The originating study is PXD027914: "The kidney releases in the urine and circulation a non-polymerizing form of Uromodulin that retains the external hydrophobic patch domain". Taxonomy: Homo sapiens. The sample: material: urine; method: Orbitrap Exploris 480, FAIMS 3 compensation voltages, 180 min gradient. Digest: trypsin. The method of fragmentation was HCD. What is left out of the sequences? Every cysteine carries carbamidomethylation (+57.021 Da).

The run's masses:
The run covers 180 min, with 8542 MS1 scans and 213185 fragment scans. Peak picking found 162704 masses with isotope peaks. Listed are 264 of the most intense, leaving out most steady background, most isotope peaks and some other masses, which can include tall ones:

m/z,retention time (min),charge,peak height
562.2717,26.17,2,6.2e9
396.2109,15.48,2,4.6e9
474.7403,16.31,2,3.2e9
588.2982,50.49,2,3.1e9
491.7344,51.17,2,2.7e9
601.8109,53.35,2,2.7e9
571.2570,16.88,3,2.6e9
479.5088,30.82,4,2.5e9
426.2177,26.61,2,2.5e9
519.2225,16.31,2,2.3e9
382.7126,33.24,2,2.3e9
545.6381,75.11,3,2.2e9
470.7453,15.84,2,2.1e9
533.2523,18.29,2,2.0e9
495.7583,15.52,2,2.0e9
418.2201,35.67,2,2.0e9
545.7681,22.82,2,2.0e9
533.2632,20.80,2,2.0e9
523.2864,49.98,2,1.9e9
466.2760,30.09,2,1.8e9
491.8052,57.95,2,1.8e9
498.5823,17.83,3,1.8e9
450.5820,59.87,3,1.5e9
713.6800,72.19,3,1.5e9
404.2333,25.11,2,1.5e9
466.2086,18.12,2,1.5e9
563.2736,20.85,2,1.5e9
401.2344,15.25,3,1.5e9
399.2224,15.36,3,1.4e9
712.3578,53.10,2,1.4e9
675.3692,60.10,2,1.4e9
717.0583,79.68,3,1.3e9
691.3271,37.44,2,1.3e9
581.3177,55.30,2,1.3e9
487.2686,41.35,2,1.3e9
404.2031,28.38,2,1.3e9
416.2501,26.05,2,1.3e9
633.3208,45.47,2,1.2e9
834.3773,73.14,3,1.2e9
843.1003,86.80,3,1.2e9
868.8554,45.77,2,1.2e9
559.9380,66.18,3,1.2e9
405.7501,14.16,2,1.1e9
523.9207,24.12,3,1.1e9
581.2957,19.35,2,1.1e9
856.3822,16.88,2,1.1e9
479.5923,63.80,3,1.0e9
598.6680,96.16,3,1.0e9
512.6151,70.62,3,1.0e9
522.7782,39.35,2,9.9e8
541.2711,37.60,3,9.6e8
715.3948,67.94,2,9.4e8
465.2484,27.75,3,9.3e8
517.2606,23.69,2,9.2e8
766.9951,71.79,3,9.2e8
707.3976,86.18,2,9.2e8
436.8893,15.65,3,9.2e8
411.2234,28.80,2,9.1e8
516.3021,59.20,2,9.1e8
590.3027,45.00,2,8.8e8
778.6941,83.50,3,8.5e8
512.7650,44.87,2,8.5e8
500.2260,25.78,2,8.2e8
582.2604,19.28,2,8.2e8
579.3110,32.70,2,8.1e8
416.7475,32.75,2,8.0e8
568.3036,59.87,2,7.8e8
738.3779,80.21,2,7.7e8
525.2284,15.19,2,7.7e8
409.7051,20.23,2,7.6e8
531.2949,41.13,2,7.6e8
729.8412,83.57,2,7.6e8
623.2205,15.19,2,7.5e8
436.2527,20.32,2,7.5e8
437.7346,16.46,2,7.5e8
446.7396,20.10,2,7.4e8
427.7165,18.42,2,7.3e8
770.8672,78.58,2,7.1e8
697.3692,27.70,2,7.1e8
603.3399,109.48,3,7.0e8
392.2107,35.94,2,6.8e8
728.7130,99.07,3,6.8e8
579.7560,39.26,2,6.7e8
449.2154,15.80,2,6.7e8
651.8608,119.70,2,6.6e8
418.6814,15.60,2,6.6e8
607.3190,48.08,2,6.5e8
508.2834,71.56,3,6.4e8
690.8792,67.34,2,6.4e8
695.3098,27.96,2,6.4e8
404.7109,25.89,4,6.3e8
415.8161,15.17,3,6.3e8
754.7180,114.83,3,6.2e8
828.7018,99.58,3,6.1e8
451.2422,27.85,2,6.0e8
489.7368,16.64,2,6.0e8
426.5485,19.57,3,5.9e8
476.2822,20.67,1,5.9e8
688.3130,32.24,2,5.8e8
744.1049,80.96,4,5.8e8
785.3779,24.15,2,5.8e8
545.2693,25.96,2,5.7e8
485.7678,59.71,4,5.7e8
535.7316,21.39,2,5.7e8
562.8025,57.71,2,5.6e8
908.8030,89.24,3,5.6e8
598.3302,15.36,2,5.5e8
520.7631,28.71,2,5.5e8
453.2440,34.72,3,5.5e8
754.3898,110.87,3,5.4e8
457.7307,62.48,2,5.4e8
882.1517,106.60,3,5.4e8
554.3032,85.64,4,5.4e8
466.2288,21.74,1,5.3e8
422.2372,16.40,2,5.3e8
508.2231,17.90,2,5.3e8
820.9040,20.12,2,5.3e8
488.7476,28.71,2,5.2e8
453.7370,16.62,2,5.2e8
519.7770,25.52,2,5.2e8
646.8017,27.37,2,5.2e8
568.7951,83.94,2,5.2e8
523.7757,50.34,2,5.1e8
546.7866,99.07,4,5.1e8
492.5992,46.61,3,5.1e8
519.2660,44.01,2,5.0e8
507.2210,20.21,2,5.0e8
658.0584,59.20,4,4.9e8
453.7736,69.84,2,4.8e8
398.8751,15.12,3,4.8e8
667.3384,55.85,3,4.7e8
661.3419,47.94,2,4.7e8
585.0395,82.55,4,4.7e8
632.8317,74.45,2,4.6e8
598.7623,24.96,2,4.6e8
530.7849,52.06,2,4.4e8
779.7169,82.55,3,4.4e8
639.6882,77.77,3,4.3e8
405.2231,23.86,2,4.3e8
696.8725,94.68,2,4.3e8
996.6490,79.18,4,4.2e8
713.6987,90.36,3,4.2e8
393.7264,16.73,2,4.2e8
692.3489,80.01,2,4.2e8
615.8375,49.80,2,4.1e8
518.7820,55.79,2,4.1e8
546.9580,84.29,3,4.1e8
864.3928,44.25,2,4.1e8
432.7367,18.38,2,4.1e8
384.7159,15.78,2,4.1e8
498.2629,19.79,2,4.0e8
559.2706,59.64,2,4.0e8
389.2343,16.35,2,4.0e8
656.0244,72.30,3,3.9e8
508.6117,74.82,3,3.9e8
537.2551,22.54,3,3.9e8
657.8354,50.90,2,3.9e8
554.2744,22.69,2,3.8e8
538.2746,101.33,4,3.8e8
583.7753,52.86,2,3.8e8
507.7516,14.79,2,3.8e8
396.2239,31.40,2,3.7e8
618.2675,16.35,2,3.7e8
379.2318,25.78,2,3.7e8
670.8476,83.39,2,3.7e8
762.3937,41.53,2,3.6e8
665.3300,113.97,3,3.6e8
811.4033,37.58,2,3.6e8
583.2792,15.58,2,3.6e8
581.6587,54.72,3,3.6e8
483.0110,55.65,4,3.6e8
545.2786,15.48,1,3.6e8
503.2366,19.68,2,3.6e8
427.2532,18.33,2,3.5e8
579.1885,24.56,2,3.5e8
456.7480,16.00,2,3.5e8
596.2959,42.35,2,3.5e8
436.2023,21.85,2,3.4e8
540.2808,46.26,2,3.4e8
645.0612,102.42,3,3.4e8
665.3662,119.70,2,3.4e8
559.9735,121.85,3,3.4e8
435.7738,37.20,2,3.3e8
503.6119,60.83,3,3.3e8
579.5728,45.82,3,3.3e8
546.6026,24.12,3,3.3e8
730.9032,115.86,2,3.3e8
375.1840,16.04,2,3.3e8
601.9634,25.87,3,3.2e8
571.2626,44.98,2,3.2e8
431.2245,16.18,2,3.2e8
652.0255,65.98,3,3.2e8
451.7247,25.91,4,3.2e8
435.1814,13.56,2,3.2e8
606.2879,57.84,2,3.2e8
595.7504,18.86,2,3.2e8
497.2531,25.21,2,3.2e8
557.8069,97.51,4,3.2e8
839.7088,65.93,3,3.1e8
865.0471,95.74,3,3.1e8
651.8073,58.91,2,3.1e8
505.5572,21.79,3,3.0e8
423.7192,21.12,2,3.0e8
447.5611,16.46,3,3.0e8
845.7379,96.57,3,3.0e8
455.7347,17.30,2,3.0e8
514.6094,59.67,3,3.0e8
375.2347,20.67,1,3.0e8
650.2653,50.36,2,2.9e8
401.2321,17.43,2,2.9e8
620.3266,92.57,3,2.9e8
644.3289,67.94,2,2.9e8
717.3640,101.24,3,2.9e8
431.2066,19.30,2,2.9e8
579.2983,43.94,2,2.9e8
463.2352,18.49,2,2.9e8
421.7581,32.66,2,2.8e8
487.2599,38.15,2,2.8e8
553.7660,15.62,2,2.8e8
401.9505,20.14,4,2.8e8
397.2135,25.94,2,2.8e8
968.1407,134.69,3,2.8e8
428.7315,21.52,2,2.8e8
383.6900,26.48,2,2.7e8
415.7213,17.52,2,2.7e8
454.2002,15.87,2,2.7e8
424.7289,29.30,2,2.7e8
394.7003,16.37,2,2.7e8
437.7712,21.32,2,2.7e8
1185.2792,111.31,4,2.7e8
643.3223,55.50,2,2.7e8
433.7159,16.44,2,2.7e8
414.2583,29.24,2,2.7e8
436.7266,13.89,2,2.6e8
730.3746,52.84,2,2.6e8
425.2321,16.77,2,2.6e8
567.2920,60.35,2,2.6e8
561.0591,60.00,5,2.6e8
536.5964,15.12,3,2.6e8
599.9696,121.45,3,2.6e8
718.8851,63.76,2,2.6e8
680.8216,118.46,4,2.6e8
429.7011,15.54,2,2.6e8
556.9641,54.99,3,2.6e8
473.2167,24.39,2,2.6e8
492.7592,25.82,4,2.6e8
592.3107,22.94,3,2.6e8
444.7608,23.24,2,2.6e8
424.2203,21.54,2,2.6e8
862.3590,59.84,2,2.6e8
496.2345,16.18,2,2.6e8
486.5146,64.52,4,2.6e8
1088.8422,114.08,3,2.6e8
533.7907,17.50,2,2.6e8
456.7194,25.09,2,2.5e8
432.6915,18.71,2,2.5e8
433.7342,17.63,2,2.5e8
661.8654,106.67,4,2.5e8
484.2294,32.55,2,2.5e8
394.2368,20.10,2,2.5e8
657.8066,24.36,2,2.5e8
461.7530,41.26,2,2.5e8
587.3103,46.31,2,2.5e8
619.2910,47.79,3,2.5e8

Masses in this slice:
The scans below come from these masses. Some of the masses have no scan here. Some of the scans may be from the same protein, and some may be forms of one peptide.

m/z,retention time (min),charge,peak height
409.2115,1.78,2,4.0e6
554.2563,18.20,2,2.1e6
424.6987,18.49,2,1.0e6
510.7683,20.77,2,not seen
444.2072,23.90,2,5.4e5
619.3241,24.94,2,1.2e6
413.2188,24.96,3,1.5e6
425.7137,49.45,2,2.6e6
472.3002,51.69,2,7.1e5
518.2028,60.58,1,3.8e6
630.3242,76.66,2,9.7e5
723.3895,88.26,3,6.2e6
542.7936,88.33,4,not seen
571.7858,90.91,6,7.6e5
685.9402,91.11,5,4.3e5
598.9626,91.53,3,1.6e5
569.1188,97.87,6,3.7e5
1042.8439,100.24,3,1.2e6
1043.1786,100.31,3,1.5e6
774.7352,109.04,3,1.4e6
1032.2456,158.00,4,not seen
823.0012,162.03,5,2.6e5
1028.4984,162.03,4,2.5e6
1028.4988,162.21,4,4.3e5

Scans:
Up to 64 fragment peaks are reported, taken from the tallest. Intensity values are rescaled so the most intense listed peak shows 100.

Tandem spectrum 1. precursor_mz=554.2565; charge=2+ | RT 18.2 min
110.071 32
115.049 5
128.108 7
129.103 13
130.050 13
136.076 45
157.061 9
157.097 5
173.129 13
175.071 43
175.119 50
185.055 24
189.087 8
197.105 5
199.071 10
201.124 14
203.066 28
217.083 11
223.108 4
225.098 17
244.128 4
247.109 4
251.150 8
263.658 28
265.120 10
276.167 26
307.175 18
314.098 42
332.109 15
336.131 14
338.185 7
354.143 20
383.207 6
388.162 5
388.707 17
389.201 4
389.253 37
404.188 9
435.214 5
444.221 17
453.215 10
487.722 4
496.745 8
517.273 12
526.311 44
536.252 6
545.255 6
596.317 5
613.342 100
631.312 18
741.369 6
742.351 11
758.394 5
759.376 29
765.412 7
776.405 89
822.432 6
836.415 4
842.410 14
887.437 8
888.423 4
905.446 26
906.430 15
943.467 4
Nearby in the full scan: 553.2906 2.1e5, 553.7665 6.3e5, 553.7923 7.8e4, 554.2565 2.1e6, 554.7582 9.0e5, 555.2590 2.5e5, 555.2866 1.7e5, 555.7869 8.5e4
Putative peptide: DSEYSHLTR - 99%
Protein: Atrial natriuretic peptide receptor 3 (NPR3, P17342)
What each peak is:
110.071	imm(H)
136.076	imm(Y)
175.071	a2
175.119	y1
185.055	b2-H2O
189.087	internal-SE-CO
197.105	internal-SH-CO
199.071	internal-SE-H2O
203.066	b2
217.083	internal-SE
225.098	internal-SH
251.150	internal-HL
263.658	y4(2+)
276.167	y2
307.175	y5(2+)
314.098	b3-H2O
332.109	b3
338.185	internal-SHL
388.162	internal-YSH
388.707	y6(2+)
389.253	y3
444.221	y7-H2O(2+)
496.745	y8(2+)
526.311	y4
545.255	precursor-H2O(2+)
596.317	y5-NH3
613.342	y5
758.394	y6-H2O
759.376	y6-NH3
776.405	y6
887.437	y7-H2O
888.423	y7-NH3
905.446	y7

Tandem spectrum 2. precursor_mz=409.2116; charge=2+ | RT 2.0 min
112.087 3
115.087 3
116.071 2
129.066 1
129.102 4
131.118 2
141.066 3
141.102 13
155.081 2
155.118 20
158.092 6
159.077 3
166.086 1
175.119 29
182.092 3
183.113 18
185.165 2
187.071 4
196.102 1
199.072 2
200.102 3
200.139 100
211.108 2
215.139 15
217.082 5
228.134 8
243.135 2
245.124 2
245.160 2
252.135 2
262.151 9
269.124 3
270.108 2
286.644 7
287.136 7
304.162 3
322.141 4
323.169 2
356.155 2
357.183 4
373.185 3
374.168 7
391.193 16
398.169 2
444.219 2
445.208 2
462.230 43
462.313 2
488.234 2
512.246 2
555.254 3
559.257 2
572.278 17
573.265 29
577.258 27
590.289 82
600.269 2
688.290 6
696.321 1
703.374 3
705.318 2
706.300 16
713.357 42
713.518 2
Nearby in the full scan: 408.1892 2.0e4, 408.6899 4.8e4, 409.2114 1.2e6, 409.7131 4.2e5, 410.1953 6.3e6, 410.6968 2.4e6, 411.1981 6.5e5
Putative peptide: NIQASER - 99%
Protein: Atrial natriuretic peptide receptor 3 (NPR3, P17342)
What each peak is:
112.087	imm(R-NH3)
141.066	internal-AS-H2O
158.092	y1-NH3
159.077	internal-AS
175.119	y1
199.072	internal-SE-H2O
200.102	internal-QA
200.139	a2
211.108	b2-NH3
217.082	internal-SE
228.134	b2
286.644	y5-H2O(2+)
287.136	y2-NH3
304.162	y2
373.185	y3-H2O
374.168	y3-NH3
391.193	y3
444.219	y4-H2O
445.208	y4-NH3
462.230	y4
572.278	y5-H2O
573.265	y5-NH3
590.289	y5
703.374	y6

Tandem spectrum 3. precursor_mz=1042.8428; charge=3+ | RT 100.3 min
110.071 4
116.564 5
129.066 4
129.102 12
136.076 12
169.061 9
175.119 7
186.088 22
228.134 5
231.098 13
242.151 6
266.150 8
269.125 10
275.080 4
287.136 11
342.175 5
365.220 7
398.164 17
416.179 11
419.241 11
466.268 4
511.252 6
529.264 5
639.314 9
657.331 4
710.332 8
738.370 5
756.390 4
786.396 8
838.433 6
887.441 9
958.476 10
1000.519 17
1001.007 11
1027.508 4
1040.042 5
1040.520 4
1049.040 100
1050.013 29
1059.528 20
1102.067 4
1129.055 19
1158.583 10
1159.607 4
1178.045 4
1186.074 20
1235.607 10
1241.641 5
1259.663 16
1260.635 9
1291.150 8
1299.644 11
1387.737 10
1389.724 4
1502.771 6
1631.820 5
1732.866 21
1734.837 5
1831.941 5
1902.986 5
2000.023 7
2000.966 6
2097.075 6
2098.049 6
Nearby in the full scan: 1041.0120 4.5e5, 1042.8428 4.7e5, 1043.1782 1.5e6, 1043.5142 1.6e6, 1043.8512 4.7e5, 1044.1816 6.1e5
Putative peptide: GQTEIQVNCPPAVTEN[Deamidated]KTVTATFGYPFR - 99%
Protein: Synaptophysin-like protein 1 (SYPL1, Q16563)
What each peak is:
136.076	imm(Y)
169.061	b2-NH3
175.119	y1
186.088	b2
228.134	internal-QV
231.098	internal-TE
242.151	internal-IQ
266.150	internal-PPA
269.125	b3-H2O
275.080	internal-NC
287.136	b3
365.220	internal-PPAV
398.164	b4-H2O
416.179	b4
419.241	y3
466.268	internal-PPAVT
511.252	b5-H2O
529.264	b5
657.331	b6
738.370	b7-H2O
756.390	b7
786.396	y6
887.441	y7
958.476	y8
1000.519	y18(2+)
1040.042	y19-H2O(2+)
1040.520	y19-NH3(2+)
1049.040	y19(2+)
1059.528	y9
1129.055	y20(2+)
1158.583	y10
1186.074	y21(2+)
1235.607	y22(2+)
1241.641	y11-H2O
1259.663	y11
1299.644	y23(2+)
1387.737	y12
1502.771	y13
1631.820	y14
1732.866	y15
1831.941	y16
1902.986	y17
2000.023	y18
2097.075	y19

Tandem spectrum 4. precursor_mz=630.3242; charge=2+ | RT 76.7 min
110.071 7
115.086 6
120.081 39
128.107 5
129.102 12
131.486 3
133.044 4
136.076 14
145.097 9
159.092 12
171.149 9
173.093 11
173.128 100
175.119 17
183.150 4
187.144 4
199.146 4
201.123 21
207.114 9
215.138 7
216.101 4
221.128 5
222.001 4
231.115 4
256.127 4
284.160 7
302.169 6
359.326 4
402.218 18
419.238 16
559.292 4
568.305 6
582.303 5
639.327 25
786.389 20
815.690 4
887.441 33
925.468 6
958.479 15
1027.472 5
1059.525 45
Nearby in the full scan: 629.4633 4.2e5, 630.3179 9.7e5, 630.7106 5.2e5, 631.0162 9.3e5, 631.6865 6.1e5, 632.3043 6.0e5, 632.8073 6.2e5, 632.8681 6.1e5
Relative to scan 3, this peptide measures about 1866.87 Da lighter. The peaks in common include that scan's y1, y3, y6, y7, y8 and y9.
Putative peptide: TVTATFGYPFR - 99%
Protein: Synaptophysin-like protein 1 (SYPL1, Q16563)
What each peak is:
120.081	imm(F)
136.076	imm(Y)
145.097	internal-TA-CO
173.093	internal-TA
173.128	a2
175.119	y1
201.123	b2
284.160	b3-H2O
302.169	b3
402.218	y3-NH3
419.238	y3
582.303	y4
639.327	y5
786.389	y6
887.441	y7
958.479	y8
1059.525	y9

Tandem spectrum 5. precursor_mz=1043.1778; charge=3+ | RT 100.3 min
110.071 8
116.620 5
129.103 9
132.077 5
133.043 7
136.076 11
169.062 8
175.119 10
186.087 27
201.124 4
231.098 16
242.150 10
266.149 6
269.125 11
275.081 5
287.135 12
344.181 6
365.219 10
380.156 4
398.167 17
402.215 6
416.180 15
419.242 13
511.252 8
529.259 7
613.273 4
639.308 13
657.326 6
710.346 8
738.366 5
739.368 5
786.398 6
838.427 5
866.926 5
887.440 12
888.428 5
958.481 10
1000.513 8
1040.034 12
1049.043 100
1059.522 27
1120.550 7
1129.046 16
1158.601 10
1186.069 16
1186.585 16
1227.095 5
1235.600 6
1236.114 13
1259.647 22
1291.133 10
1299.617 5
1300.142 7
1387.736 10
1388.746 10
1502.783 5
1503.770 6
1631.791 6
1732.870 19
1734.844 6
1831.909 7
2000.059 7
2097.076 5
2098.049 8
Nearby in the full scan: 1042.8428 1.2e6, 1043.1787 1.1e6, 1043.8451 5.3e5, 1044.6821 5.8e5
Putative peptide: GQTEIQVNCPPAVTEN[Deamidated]KTVTATFGYPFR via the M+1 peak - 90%
Protein: Synaptophysin-like protein 1 (SYPL1, Q16563)
What each peak is:
133.043	imm(C(cam))
136.076	imm(Y)
169.062	b2-NH3
175.119	y1
186.087	b2
201.124	internal-VT
231.098	internal-TE
242.150	internal-IQ
266.149	internal-PPA
269.125	b3-H2O
275.081	internal-NC
287.135	b3
344.181	internal-TEI
365.219	internal-PPAV
398.167	b4-H2O
402.215	y3-NH3
416.180	b4
419.242	y3
511.252	b5-H2O
529.259	b5
639.308	b6-H2O
657.326	b6
738.366	b7-H2O
739.368	b7-NH3
786.398	y6
866.926	y15(2+)
887.440	y7
958.481	y8
1000.513	y18(2+)
1040.034	y19-H2O(2+)
1049.043	y19(2+)
1059.522	y9
1120.550	b21(2+)
1129.046	y20(2+)
1158.601	y10
1186.069	y21(2+)
1227.095	y22-NH3(2+)
1235.600	y22(2+)
1236.114	b23-NH3(2+)
1259.647	y11
1291.133	y23-NH3(2+)
1299.617	y23(2+)
1387.736	y12
1388.746	y12 13C
1502.783	y13
1631.791	y14
1732.870	y15
1831.909	y16
2097.076	y19

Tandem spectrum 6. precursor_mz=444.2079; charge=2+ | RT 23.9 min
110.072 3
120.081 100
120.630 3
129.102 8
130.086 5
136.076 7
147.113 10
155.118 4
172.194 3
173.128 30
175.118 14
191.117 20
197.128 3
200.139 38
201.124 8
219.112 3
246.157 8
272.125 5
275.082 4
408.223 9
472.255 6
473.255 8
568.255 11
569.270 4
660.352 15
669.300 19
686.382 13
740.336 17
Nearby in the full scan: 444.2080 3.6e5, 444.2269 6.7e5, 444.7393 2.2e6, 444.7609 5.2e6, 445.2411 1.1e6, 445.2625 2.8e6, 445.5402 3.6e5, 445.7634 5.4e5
Putative peptide: FATCGGFK - 99%
Protein: Synaptophysin-like protein 1 (SYPL1, Q16563)
What each peak is:
120.081	imm(F)
129.102	y1-H2O
130.086	y1-NH3
147.113	y1
191.117	a2
219.112	b2
275.082	internal-CGG
408.223	y4
568.255	y5
669.300	y6
740.336	y7

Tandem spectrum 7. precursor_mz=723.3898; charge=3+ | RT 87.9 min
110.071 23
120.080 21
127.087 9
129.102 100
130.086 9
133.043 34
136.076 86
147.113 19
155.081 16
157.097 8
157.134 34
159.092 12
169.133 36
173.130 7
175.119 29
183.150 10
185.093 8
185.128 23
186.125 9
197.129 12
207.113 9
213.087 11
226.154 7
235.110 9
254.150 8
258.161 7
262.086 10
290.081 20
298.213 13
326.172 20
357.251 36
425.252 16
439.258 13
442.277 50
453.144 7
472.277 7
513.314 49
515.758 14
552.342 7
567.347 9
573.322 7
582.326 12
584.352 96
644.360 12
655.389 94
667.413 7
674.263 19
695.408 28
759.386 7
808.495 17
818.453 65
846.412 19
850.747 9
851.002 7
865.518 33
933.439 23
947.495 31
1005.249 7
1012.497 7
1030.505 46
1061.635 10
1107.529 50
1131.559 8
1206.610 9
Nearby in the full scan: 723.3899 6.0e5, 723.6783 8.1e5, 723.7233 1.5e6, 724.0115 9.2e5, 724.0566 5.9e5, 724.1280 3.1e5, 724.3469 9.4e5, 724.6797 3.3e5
Putative peptide: GAKPDLILGPVCEYAAAPVAR - 99%
Protein: Atrial natriuretic peptide receptor 3 (NPR3, P17342)
What each peak is:
120.080	b3-H2O(2+)
127.087	internal-GP-CO
133.043	imm(C(cam))
136.076	imm(Y)
155.081	internal-GP
169.133	internal-PV-CO
175.119	y1
185.093	internal-PD-CO
197.129	internal-PV
207.113	internal-YA-CO
213.087	internal-PD
226.154	internal-KP
235.110	internal-YA
254.150	internal-GPV
262.086	internal-CE-CO
290.081	internal-CE
326.172	internal-PDL
425.252	y4-NH3
439.258	internal-PDLI
442.277	y4
453.144	internal-CEY
513.314	y5
552.342	internal-PDLIL
582.326	b6
584.352	y6
655.389	y7
667.413	a7
695.408	b7
808.495	b8
818.453	y8
865.518	b9
947.495	y9
1061.635	b11
1107.529	y10

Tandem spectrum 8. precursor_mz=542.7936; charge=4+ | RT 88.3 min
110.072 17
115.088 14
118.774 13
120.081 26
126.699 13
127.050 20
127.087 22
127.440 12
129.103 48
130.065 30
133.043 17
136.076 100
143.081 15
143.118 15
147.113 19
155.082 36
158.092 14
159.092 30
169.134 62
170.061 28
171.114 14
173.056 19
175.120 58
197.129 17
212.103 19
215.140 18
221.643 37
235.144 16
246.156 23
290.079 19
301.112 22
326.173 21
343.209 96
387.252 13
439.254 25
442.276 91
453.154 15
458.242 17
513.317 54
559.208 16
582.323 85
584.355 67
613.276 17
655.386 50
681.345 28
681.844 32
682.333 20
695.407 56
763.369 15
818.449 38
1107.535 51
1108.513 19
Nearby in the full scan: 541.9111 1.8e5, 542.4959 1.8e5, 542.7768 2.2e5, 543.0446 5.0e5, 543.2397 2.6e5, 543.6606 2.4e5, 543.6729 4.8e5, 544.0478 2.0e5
The same neutral mass as scan 7, in a different charge state and at about the same time. Shared peaks include scan 7's b7, y1, y4, y5, y6, y7, y8 and y10.
Putative peptide: GAKPDLILGPVCEYAAAPVAR - 99%
Protein: Atrial natriuretic peptide receptor 3 (NPR3, P17342)
What each peak is:
115.088	internal-AA-CO
120.081	b3-H2O(2+)
127.087	internal-GP-CO
133.043	imm(C(cam))
136.076	imm(Y)
143.081	internal-AA
143.118	internal-LG-CO
155.082	internal-GP
158.092	y1-NH3
169.134	internal-PV-CO
171.114	internal-LG
175.120	y1
197.129	internal-PV
221.643	y4(2+)
246.156	y2
290.079	internal-CE
326.173	internal-PDL
439.254	internal-PDLI
442.276	y4
513.317	y5
582.323	b6
584.355	y6
655.386	y7
695.407	b7
818.449	y8
1107.535	y10

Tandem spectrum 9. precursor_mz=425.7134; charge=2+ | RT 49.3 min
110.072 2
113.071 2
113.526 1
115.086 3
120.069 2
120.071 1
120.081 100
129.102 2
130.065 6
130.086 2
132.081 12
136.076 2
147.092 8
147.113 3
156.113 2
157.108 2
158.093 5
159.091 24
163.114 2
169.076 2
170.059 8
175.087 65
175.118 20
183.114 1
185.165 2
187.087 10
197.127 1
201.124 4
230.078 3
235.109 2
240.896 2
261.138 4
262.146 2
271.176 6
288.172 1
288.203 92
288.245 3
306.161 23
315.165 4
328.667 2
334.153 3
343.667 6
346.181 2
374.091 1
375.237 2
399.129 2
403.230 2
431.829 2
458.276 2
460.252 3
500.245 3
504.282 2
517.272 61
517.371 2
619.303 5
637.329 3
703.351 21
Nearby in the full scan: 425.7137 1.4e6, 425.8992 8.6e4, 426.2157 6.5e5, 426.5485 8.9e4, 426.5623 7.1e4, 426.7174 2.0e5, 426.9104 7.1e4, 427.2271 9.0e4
Putative peptide: FWGGDLR - 99%
Protein: Dipeptidyl peptidase 2 (DPP7, Q9UHL4)
What each peak is:
120.081	imm(F)
157.108	y1-H2O
158.093	y1-NH3
159.091	imm(W)
175.118	y1
230.078	internal-GGD
271.176	y2-NH3
288.203	y2
306.161	a2
334.153	b2
343.667	y6-NH3(2+)
403.230	y3
460.252	y4
500.245	y5-NH3
517.272	y5
703.351	y6

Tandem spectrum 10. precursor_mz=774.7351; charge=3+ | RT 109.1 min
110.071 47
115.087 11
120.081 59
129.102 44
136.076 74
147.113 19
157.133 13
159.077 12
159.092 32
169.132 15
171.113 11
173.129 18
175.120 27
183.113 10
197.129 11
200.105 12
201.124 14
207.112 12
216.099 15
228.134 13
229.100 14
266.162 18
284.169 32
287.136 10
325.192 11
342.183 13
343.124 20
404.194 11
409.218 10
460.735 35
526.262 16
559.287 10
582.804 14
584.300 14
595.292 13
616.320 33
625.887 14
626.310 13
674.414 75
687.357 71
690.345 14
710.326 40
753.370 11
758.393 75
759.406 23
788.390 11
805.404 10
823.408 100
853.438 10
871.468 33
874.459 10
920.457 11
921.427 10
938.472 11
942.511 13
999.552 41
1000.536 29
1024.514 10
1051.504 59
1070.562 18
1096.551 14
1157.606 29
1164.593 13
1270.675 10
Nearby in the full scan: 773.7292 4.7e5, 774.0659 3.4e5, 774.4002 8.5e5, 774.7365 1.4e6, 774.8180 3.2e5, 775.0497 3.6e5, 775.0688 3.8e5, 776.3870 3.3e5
Putative peptide: LASHWDLPMLSAGALAAGFQHK via the M+1 peak - 99%
Protein: Atrial natriuretic peptide receptor 3 (NPR3, P17342)
What each peak is:
110.071	imm(H)
120.081	imm(F)
129.102	y1-H2O
147.113	y1
157.133	a2
159.077	internal-AS
159.092	imm(W)
173.129	internal-LS-CO
183.113	internal-LS-H2O
200.105	internal-AGA
201.124	internal-LS
216.099	internal-SAG
229.100	internal-PM
266.162	y2-H2O
284.169	y2
287.136	internal-SAGA
342.183	internal-LPM
404.194	internal-AGFQ
409.218	b4
460.735	b8(2+)
526.262	b9(2+)
582.804	b10(2+)
595.292	b5
616.320	y5
626.310	b11(2+)
687.357	y6
690.345	b13(2+)
710.326	b6
758.393	y7
805.404	b7-H2O
823.408	b7
853.438	b17(2+)
871.468	y8
920.457	b8
942.511	y9
999.552	y10
1051.504	b9
1070.562	y11
1157.606	y12
1164.593	b10
1270.675	y13

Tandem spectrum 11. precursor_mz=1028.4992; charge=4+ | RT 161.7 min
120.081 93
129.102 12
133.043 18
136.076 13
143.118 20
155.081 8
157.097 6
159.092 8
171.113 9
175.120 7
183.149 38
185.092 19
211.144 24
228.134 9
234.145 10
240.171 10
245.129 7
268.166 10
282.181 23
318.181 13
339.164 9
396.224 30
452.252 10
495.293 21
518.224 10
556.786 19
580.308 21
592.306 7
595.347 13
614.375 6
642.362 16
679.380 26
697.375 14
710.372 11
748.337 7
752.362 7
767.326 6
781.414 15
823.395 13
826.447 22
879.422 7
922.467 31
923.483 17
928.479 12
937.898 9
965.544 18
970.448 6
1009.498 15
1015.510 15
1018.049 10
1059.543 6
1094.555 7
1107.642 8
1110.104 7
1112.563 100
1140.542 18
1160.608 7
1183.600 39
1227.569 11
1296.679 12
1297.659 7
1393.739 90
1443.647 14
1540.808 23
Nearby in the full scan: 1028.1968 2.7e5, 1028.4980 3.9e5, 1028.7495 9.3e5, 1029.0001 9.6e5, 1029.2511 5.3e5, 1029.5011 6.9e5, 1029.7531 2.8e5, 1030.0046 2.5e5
Putative peptide: GIFFDKN[Deamidated]VSMSSECSTTPSPGIQVFPIAPSFADTFLSK - 95%
What each peak is:
120.081	imm(F)
129.102	y1-H2O
133.043	imm(C(cam))
143.118	a2
155.081	internal-PG
157.097	internal-PS-CO
171.113	b2
183.149	internal-PI-CO
185.092	internal-PS
211.144	internal-PI
228.134	internal-QV
234.145	y2
245.129	internal-FP
268.166	internal-PGI
282.181	internal-PIA
318.181	b3
339.164	internal-PSPG
396.224	internal-PGIQ
452.252	internal-PSPGI
495.293	internal-PGIQV
518.224	internal-PSFAD
556.786	y10(2+)
580.308	internal-PSPGIQ
592.306	y11(2+)
595.347	y5
642.362	internal-PGIQVF
697.375	y13(2+)
710.372	y6
781.414	y7
823.395	b7
922.467	b8
928.479	y8
937.898	b17-H2O(2+)
1009.498	b9
1015.510	y9
1018.049	y19(2+)
1094.555	y10-H2O
1112.563	y10
1140.542	b10
1160.608	y22(2+)
1183.600	y11
1227.569	b11
1296.679	y12
1393.739	y13
1443.647	b13
1540.808	y14

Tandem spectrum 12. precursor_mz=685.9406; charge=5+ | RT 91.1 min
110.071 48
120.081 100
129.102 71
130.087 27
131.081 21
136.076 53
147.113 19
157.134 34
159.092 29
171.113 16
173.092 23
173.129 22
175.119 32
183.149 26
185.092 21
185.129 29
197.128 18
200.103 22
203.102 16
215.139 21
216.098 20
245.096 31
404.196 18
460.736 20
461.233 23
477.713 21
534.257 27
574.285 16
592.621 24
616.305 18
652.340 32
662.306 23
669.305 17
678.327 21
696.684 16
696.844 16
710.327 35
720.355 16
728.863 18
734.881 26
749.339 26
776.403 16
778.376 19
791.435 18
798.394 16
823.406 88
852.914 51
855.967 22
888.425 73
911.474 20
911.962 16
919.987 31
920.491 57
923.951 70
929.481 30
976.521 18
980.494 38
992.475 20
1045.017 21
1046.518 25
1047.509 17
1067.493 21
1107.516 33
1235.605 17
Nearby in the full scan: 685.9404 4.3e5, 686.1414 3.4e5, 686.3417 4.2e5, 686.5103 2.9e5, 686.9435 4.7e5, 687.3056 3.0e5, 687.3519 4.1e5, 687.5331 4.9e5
Putative peptide: LASHWDLPM[Oxidation]LSAGALAAGFQHKDSEYSHLTR - 99%
Protein: Atrial natriuretic peptide receptor 3 (NPR3, P17342)
What each peak is:
110.071	imm(H)
120.081	imm(F)
136.076	imm(Y)
157.134	a2
159.092	imm(W)
175.119	y1
185.129	b2
197.128	internal-LT-H2O
200.103	internal-AGA
215.139	internal-LT
216.098	internal-SAG
245.096	internal-PM[Oxidation]
404.196	internal-AGFQ
460.736	b8(2+)
461.233	b8(2+) 13C
534.257	b9(2+)
592.621	y15(3+)
616.305	y16(3+)
678.327	y11-NH3(2+)
696.684	y19(3+)
710.327	b6
720.355	y20(3+)
776.403	y6
823.406	b7
852.914	y14(2+)
888.425	y15(2+)
923.951	y16(2+)
980.494	y17(2+)
992.475	y8
1067.493	b9
1107.516	y9
1235.605	y10

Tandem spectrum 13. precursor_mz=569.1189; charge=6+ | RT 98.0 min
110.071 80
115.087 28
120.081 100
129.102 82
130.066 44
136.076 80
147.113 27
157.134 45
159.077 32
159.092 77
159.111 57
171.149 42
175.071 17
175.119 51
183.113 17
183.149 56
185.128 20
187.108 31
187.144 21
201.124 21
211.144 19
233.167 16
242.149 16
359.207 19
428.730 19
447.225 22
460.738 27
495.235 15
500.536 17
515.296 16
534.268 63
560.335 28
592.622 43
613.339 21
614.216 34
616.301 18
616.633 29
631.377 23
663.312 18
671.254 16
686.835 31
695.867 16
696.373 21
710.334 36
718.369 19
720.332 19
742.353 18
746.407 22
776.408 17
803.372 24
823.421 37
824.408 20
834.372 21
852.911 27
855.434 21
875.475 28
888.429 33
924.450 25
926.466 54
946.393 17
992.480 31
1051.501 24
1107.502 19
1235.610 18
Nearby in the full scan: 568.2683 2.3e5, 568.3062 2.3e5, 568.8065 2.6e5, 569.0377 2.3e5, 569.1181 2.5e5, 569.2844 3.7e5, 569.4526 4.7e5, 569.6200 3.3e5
Relative to scan 12, this peptide measures about 16.00 Da lighter. The peaks in common include that scan's y6, y8, y9, y10, y14(2+), y15(2+), y15(3+) and y16(3+). Shifted by that mass: scan 12's b9 to 1051.501.
Putative peptide: LASHWDLPMLSAGALAAGFQHKDSEYSHLTR - 99%
Protein: Atrial natriuretic peptide receptor 3 (NPR3, P17342)
What each peak is:
110.071	imm(H)
120.081	imm(F)
136.076	imm(Y)
157.134	a2
159.077	internal-AS
159.092	imm(W)
175.119	y1
183.113	internal-LS-H2O
183.149	internal-LP-CO
185.128	b2
201.124	internal-LS
211.144	internal-LP
242.149	internal-GAL
460.738	b8(2+)
592.622	y15(3+)
613.339	y5
616.301	y16(3+)
616.633	y16(3+) 13C
686.835	y11(2+)
710.334	b6
742.353	y12-NH3(2+)
776.408	y6
823.421	b7
824.408	y13(2+)
852.911	y14(2+)
888.429	y15(2+)
992.480	y8
1051.501	b9
1107.502	y9
1235.610	y10

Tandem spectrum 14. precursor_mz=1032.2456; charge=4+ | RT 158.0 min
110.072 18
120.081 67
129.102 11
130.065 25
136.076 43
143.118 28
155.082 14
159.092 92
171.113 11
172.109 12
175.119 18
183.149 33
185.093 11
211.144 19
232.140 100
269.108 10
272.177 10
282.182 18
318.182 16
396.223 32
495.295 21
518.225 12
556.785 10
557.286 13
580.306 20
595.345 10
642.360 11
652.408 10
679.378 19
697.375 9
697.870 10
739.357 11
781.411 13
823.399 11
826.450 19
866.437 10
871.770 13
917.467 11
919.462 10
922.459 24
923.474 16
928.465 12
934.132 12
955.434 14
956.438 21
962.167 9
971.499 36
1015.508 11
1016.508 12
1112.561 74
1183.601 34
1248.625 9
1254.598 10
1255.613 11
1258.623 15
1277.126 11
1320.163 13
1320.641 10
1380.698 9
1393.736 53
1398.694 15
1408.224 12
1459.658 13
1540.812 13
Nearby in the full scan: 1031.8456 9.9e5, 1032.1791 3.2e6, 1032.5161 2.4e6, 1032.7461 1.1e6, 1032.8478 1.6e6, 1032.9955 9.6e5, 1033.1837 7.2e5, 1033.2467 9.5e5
Relative to scan 11, this peptide measures about 14.99 Da heavier. Shared peaks include that scan's y7, y9, y10, y10(2+), y11, y13, y13(2+) and y14.
Putative peptide: GIFFDKNVSM[Oxidation]SSECSTTPSPGIQVFPIAPSFADTFLSK - 90%
What each peak is:
120.081	imm(F)
129.102	y1-H2O
143.118	a2
171.113	b2
282.182	internal-PIA
318.182	b3
396.223	internal-PGIQ
495.295	internal-PGIQV
518.225	internal-PSFAD
556.785	y10(2+)
557.286	y10(2+) 13C
580.306	internal-PSPGIQ
595.345	y5
642.360	internal-PGIQVF
697.375	y13(2+)
781.411	y7
1015.508	y9
1016.508	y9 13C
1112.561	y10
1183.601	y11
1393.736	y13
1540.812	y14

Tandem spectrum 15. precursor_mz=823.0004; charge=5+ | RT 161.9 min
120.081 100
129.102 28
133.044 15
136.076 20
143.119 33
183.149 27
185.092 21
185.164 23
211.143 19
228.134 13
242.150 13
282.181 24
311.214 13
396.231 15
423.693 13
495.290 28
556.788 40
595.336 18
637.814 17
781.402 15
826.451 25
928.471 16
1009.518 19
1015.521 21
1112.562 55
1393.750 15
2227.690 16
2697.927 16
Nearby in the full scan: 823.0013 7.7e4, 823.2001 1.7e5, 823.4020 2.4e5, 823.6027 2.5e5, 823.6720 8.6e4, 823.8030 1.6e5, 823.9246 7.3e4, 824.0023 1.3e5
Putative peptide: GIFFDKN[Deamidated]VSMSSECSTTPSPGIQVFPIAPSFADTFLSK - 45%; alternatively GIFFDKNVSMSSECSTTPSPGIQ[Deamidated]VFPIAPSFADTFLSK - 10%
What each peak is under the best match:
120.081	imm(F)
129.102	y1-H2O
133.044	imm(C(cam))
143.119	a2
183.149	internal-PI-CO
185.092	internal-PS
211.143	internal-PI
228.134	internal-QV
242.150	internal-IQ
282.181	internal-PIA
556.788	y10(2+)
595.336	y5
781.402	y7
928.471	y8
1009.518	b9
1015.521	y9
1112.562	y10
1393.750	y13

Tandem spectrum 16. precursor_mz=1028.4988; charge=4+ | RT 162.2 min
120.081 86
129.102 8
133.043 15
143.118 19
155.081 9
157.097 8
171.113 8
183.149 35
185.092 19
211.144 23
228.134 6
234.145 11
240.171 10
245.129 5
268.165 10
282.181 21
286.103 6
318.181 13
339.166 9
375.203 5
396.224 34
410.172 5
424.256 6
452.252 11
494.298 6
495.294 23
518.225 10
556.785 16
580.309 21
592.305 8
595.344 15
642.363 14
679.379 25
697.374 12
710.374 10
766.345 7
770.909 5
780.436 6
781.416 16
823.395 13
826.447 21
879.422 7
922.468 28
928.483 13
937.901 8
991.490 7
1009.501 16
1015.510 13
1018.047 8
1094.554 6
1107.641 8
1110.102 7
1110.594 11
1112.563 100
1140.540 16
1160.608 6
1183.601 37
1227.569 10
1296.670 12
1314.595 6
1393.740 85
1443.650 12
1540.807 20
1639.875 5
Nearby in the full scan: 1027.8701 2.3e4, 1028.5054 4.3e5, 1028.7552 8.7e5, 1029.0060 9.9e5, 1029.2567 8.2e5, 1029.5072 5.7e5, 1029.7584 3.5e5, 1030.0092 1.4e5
Same precursor as scan 11. Shared peaks include that scan's y11, y11(2+), y12, y13, y13(2+), y14, y19(2+) and y22(2+).
Putative peptide: GIFFDKN[Deamidated]VSMSSECSTTPSPGIQVFPIAPSFADTFLSK - 95%
What each peak is:
120.081	imm(F)
129.102	y1-H2O
133.043	imm(C(cam))
143.118	a2
155.081	internal-PG
157.097	internal-PS-CO
171.113	b2
183.149	internal-PI-CO
185.092	internal-PS
211.144	internal-PI
228.134	internal-QV
234.145	y2
245.129	internal-FP
268.165	internal-PGI
282.181	internal-PIA
318.181	b3
339.166	internal-PSPG
375.203	internal-QVF
396.224	internal-PGIQ
410.172	internal-FFD
452.252	internal-PSPGI
494.298	y4
495.294	internal-PGIQV
518.225	internal-PSFAD
556.785	y10(2+)
580.309	internal-PSPGIQ
592.305	y11(2+)
595.344	y5
642.363	internal-PGIQVF
697.374	y13(2+)
710.374	y6
770.909	y14(2+)
781.416	y7
823.395	b7
922.468	b8
928.483	y8
937.901	b17-H2O(2+)
991.490	b9-H2O
1009.501	b9
1015.510	y9
1018.047	y19(2+)
1094.554	y10-H2O
1110.102	y21(2+)
1110.594	y21(2+) 13C
1112.563	y10
1140.540	b10
1160.608	y22(2+)
1183.601	y11
1227.569	b11
1296.670	y12
1314.595	b12
1393.740	y13
1443.650	b13
1540.807	y14
1639.875	y15

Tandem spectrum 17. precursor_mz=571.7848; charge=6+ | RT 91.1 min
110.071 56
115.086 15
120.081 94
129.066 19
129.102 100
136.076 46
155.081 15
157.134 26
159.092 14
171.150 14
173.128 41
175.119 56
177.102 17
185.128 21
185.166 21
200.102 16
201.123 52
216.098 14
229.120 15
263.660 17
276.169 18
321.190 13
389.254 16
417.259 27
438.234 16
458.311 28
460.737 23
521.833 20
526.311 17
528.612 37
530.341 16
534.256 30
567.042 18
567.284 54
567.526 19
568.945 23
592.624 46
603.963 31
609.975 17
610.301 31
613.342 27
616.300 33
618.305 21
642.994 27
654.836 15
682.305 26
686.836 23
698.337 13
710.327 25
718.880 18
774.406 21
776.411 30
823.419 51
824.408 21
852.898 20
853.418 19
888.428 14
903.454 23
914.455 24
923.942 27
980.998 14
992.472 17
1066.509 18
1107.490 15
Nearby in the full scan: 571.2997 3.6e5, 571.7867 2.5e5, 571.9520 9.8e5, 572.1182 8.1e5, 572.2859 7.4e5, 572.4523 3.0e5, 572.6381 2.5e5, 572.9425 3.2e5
Same neutral mass as scan 12, at another charge and at about the same time. Recurring here: that scan's y1, y6, y8, y14(2+), y15(2+), y15(3+), y16(2+) and y16(3+).
Putative peptide: LASHWDLPM[Oxidation]LSAGALAAGFQHKDSEYSHLTR - 99%
Protein: Atrial natriuretic peptide receptor 3 (NPR3, P17342)
What each peak is:
110.071	imm(H)
120.081	imm(F)
129.066	internal-AG
136.076	imm(Y)
157.134	a2
159.092	imm(W)
173.128	internal-LS-CO
175.119	y1
185.128	b2
200.102	internal-AGA
201.123	internal-LS
216.098	internal-SAG
229.120	internal-DL
263.660	y4(2+)
276.169	y2
389.254	y3
460.737	b8(2+)
526.311	y4
534.256	b9(2+)
568.945	y14(3+)
592.624	y15(3+)
613.342	y5
616.300	y16(3+)
618.305	y10(2+)
686.836	y11(2+)
698.337	b13(2+)
710.327	b6
776.411	y6
823.419	b7
824.408	y13(2+)
852.898	y14(2+)
888.428	y15(2+)
923.942	y16(2+)
992.472	y8
1107.490	y9

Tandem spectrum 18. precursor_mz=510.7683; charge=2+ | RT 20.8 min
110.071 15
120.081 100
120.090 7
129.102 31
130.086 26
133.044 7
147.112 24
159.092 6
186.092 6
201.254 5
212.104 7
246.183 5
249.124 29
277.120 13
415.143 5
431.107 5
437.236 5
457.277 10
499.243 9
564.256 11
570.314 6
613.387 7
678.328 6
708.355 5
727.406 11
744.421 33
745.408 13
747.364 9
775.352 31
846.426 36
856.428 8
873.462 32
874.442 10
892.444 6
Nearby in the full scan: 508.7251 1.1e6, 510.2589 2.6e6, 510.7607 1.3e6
Putative peptide: FEMRPNVK - 99%
Protein: Atrial natriuretic peptide receptor 3 (NPR3, P17342)
What each peak is:
120.081	imm(F)
129.102	y1-H2O
130.086	y1-NH3
147.112	y1
212.104	internal-PN
246.183	y2
249.124	a2
277.120	b2
437.236	y7(2+)
457.277	y4
499.243	internal-MRPN
564.256	b4
613.387	y5
727.406	y6-NH3
744.421	y6
747.364	a6
775.352	b6
856.428	b7-H2O
873.462	y7

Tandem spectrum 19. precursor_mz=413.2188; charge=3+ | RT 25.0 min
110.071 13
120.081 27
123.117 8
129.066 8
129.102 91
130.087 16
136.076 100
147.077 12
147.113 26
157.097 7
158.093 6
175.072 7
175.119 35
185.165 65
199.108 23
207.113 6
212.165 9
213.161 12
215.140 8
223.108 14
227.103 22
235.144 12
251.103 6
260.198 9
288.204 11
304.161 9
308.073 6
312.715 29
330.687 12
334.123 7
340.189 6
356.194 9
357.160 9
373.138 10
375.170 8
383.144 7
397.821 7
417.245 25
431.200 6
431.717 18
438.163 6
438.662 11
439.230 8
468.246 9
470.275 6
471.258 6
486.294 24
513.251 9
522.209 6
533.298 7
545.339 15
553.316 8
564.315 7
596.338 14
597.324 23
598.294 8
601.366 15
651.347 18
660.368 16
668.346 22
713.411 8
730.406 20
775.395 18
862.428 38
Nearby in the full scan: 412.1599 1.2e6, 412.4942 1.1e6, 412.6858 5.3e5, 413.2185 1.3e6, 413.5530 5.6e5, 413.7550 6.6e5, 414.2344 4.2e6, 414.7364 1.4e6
Putative peptide: LVYSDDKLER - 99%
Protein: Atrial natriuretic peptide receptor 3 (NPR3, P17342)
What each peak is:
136.076	imm(Y)
158.093	y1-NH3
175.119	y1
185.165	a2
213.161	b2
304.161	y2
330.687	y5(2+)
417.245	y3
431.717	y7(2+)
513.251	y8(2+)
545.339	y4
660.368	y5
775.395	y6
862.428	y7

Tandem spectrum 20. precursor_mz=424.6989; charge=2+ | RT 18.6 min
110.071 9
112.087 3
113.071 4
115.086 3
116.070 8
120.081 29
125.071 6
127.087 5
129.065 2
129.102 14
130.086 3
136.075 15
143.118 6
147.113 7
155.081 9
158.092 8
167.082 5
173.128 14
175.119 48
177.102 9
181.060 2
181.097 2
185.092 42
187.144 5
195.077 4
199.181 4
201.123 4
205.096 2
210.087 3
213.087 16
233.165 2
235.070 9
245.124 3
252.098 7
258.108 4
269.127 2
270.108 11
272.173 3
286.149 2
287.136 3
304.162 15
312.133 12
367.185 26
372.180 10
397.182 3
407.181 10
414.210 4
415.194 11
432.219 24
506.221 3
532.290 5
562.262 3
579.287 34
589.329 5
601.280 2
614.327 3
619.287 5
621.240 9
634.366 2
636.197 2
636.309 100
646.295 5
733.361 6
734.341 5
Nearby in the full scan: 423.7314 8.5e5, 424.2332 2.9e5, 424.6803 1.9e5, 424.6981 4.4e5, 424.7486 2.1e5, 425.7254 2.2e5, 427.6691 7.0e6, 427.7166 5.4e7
Putative peptide: DPGFQER - 99%
Protein: Dipeptidyl peptidase 2 (DPP7, Q9UHL4)
What each peak is:
112.087	imm(R-NH3)
120.081	imm(F)
127.087	internal-PG-CO
155.081	internal-PG
158.092	y1-NH3
175.119	y1
177.102	internal-GF-CO
185.092	a2
195.077	b2-H2O
205.096	internal-GF
213.087	b2
252.098	b3-H2O
258.108	internal-QE
270.108	b3
286.149	y2-H2O
287.136	y2-NH3
304.162	y2
367.185	y6(2+)
414.210	y3-H2O
415.194	y3-NH3
432.219	y3
562.262	y4-NH3
579.287	y4
619.287	y5-NH3
636.309	y5
733.361	y6

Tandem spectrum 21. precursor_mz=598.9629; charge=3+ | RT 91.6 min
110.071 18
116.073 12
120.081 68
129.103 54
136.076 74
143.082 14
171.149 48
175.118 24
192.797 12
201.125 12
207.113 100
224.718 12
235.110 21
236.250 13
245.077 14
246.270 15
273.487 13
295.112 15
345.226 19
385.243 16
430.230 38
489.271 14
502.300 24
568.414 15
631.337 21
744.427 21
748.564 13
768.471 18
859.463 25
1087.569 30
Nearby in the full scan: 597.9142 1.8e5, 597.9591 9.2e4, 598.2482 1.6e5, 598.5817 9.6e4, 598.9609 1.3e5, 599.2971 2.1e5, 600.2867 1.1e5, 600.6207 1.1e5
Putative peptide: SFDETKDLDLEDIVR - 99%
Protein: Atrial natriuretic peptide receptor 3 (NPR3, P17342)
What each peak is:
120.081	imm(F)
175.118	y1
207.113	a2
235.110	b2
245.077	internal-DE
430.230	y7(2+)
502.300	y4
631.337	y5
744.427	y6
859.463	y7
1087.569	y9

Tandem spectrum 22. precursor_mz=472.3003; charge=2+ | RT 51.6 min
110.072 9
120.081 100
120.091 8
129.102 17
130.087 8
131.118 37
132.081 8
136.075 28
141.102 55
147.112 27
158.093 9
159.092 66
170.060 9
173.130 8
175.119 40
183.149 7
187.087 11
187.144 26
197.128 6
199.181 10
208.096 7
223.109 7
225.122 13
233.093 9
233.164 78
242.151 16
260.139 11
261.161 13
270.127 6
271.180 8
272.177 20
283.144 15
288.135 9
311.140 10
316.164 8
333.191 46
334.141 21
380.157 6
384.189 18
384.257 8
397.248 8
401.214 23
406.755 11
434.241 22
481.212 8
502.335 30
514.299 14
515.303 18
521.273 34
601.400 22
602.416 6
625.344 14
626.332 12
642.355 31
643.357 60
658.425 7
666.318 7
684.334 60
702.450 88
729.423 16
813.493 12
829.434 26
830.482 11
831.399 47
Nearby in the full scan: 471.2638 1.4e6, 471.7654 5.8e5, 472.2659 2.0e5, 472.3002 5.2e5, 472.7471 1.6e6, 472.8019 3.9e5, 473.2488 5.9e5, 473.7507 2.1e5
Putative peptide: LQTVTLLR - 98%
Protein: Atrial natriuretic peptide receptor 3 (NPR3, P17342)
What each peak is:
158.093	y1-NH3
175.119	y1
225.122	b2-NH3
242.151	b2
271.180	y2-NH3
384.257	y3-NH3
406.755	y7-H2O(2+)
502.335	y4
601.400	y5
702.450	y6

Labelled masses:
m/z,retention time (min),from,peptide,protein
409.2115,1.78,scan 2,NIQASER,NPR3
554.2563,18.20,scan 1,DSEYSHLTR,NPR3
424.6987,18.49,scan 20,DPGFQER,DPP7
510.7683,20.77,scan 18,FEMRPNVK,NPR3
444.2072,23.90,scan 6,FATCGGFK,SYPL1
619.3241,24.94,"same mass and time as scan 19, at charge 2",LVYSDDKLER,NPR3
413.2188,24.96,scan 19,LVYSDDKLER,NPR3
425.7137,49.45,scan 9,FWGGDLR,DPP7
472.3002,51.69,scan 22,LQTVTLLR,NPR3
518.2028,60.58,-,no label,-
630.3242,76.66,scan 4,TVTATFGYPFR,SYPL1
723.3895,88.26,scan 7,GAKPDLILGPVCEYAAAPVAR,NPR3
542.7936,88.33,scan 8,GAKPDLILGPVCEYAAAPVAR,NPR3
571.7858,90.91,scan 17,LASHWDLPM[Oxidation]LSAGALAAGFQHKDSEYSHLTR,NPR3
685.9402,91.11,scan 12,LASHWDLPM[Oxidation]LSAGALAAGFQHKDSEYSHLTR,NPR3
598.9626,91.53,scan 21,SFDETKDLDLEDIVR,NPR3
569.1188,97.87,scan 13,LASHWDLPMLSAGALAAGFQHKDSEYSHLTR,NPR3
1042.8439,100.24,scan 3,GQTEIQVNCPPAVTEN[Deamidated]KTVTATFGYPFR,SYPL1
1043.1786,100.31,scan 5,GQTEIQVNCPPAVTEN[Deamidated]KTVTATFGYPFR via the M+1 peak,SYPL1
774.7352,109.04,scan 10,LASHWDLPMLSAGALAAGFQHK via the M+1 peak,NPR3
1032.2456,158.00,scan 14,GIFFDKNVSM[Oxidation]SSECSTTPSPGIQVFPIAPSFADTFLSK,-
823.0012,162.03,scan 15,GIFFDKN[Deamidated]VSMSSECSTTPSPGIQVFPIAPSFADTFLSK (only a guess),-
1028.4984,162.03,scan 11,GIFFDKN[Deamidated]VSMSSECSTTPSPGIQVFPIAPSFADTFLSK,-
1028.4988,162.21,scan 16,GIFFDKN[Deamidated]VSMSSECSTTPSPGIQVFPIAPSFADTFLSK,-

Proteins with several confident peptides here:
- Scans 1, 2, 7, 8, 10, 12, 13, 17, 18, 19, 21 and 22: 9 peptides of Atrial natriuretic peptide receptor 3 (NPR3, P17342). These scans cover residues 125-176, 202-211, 235-256, 319-326 and 442-449 of its 541 residues.
- Scans 3, 4, 5 and 6: 3 peptides of Synaptophysin-like protein 1 (SYPL1, Q16563). These scans cover residues 48-83 of its 259 residues.
- Scans 9 and 20: 2 peptides of Dipeptidyl peptidase 2 (DPP7, Q9UHL4). These scans cover residues 28-34 and 399-405 of its 492 residues.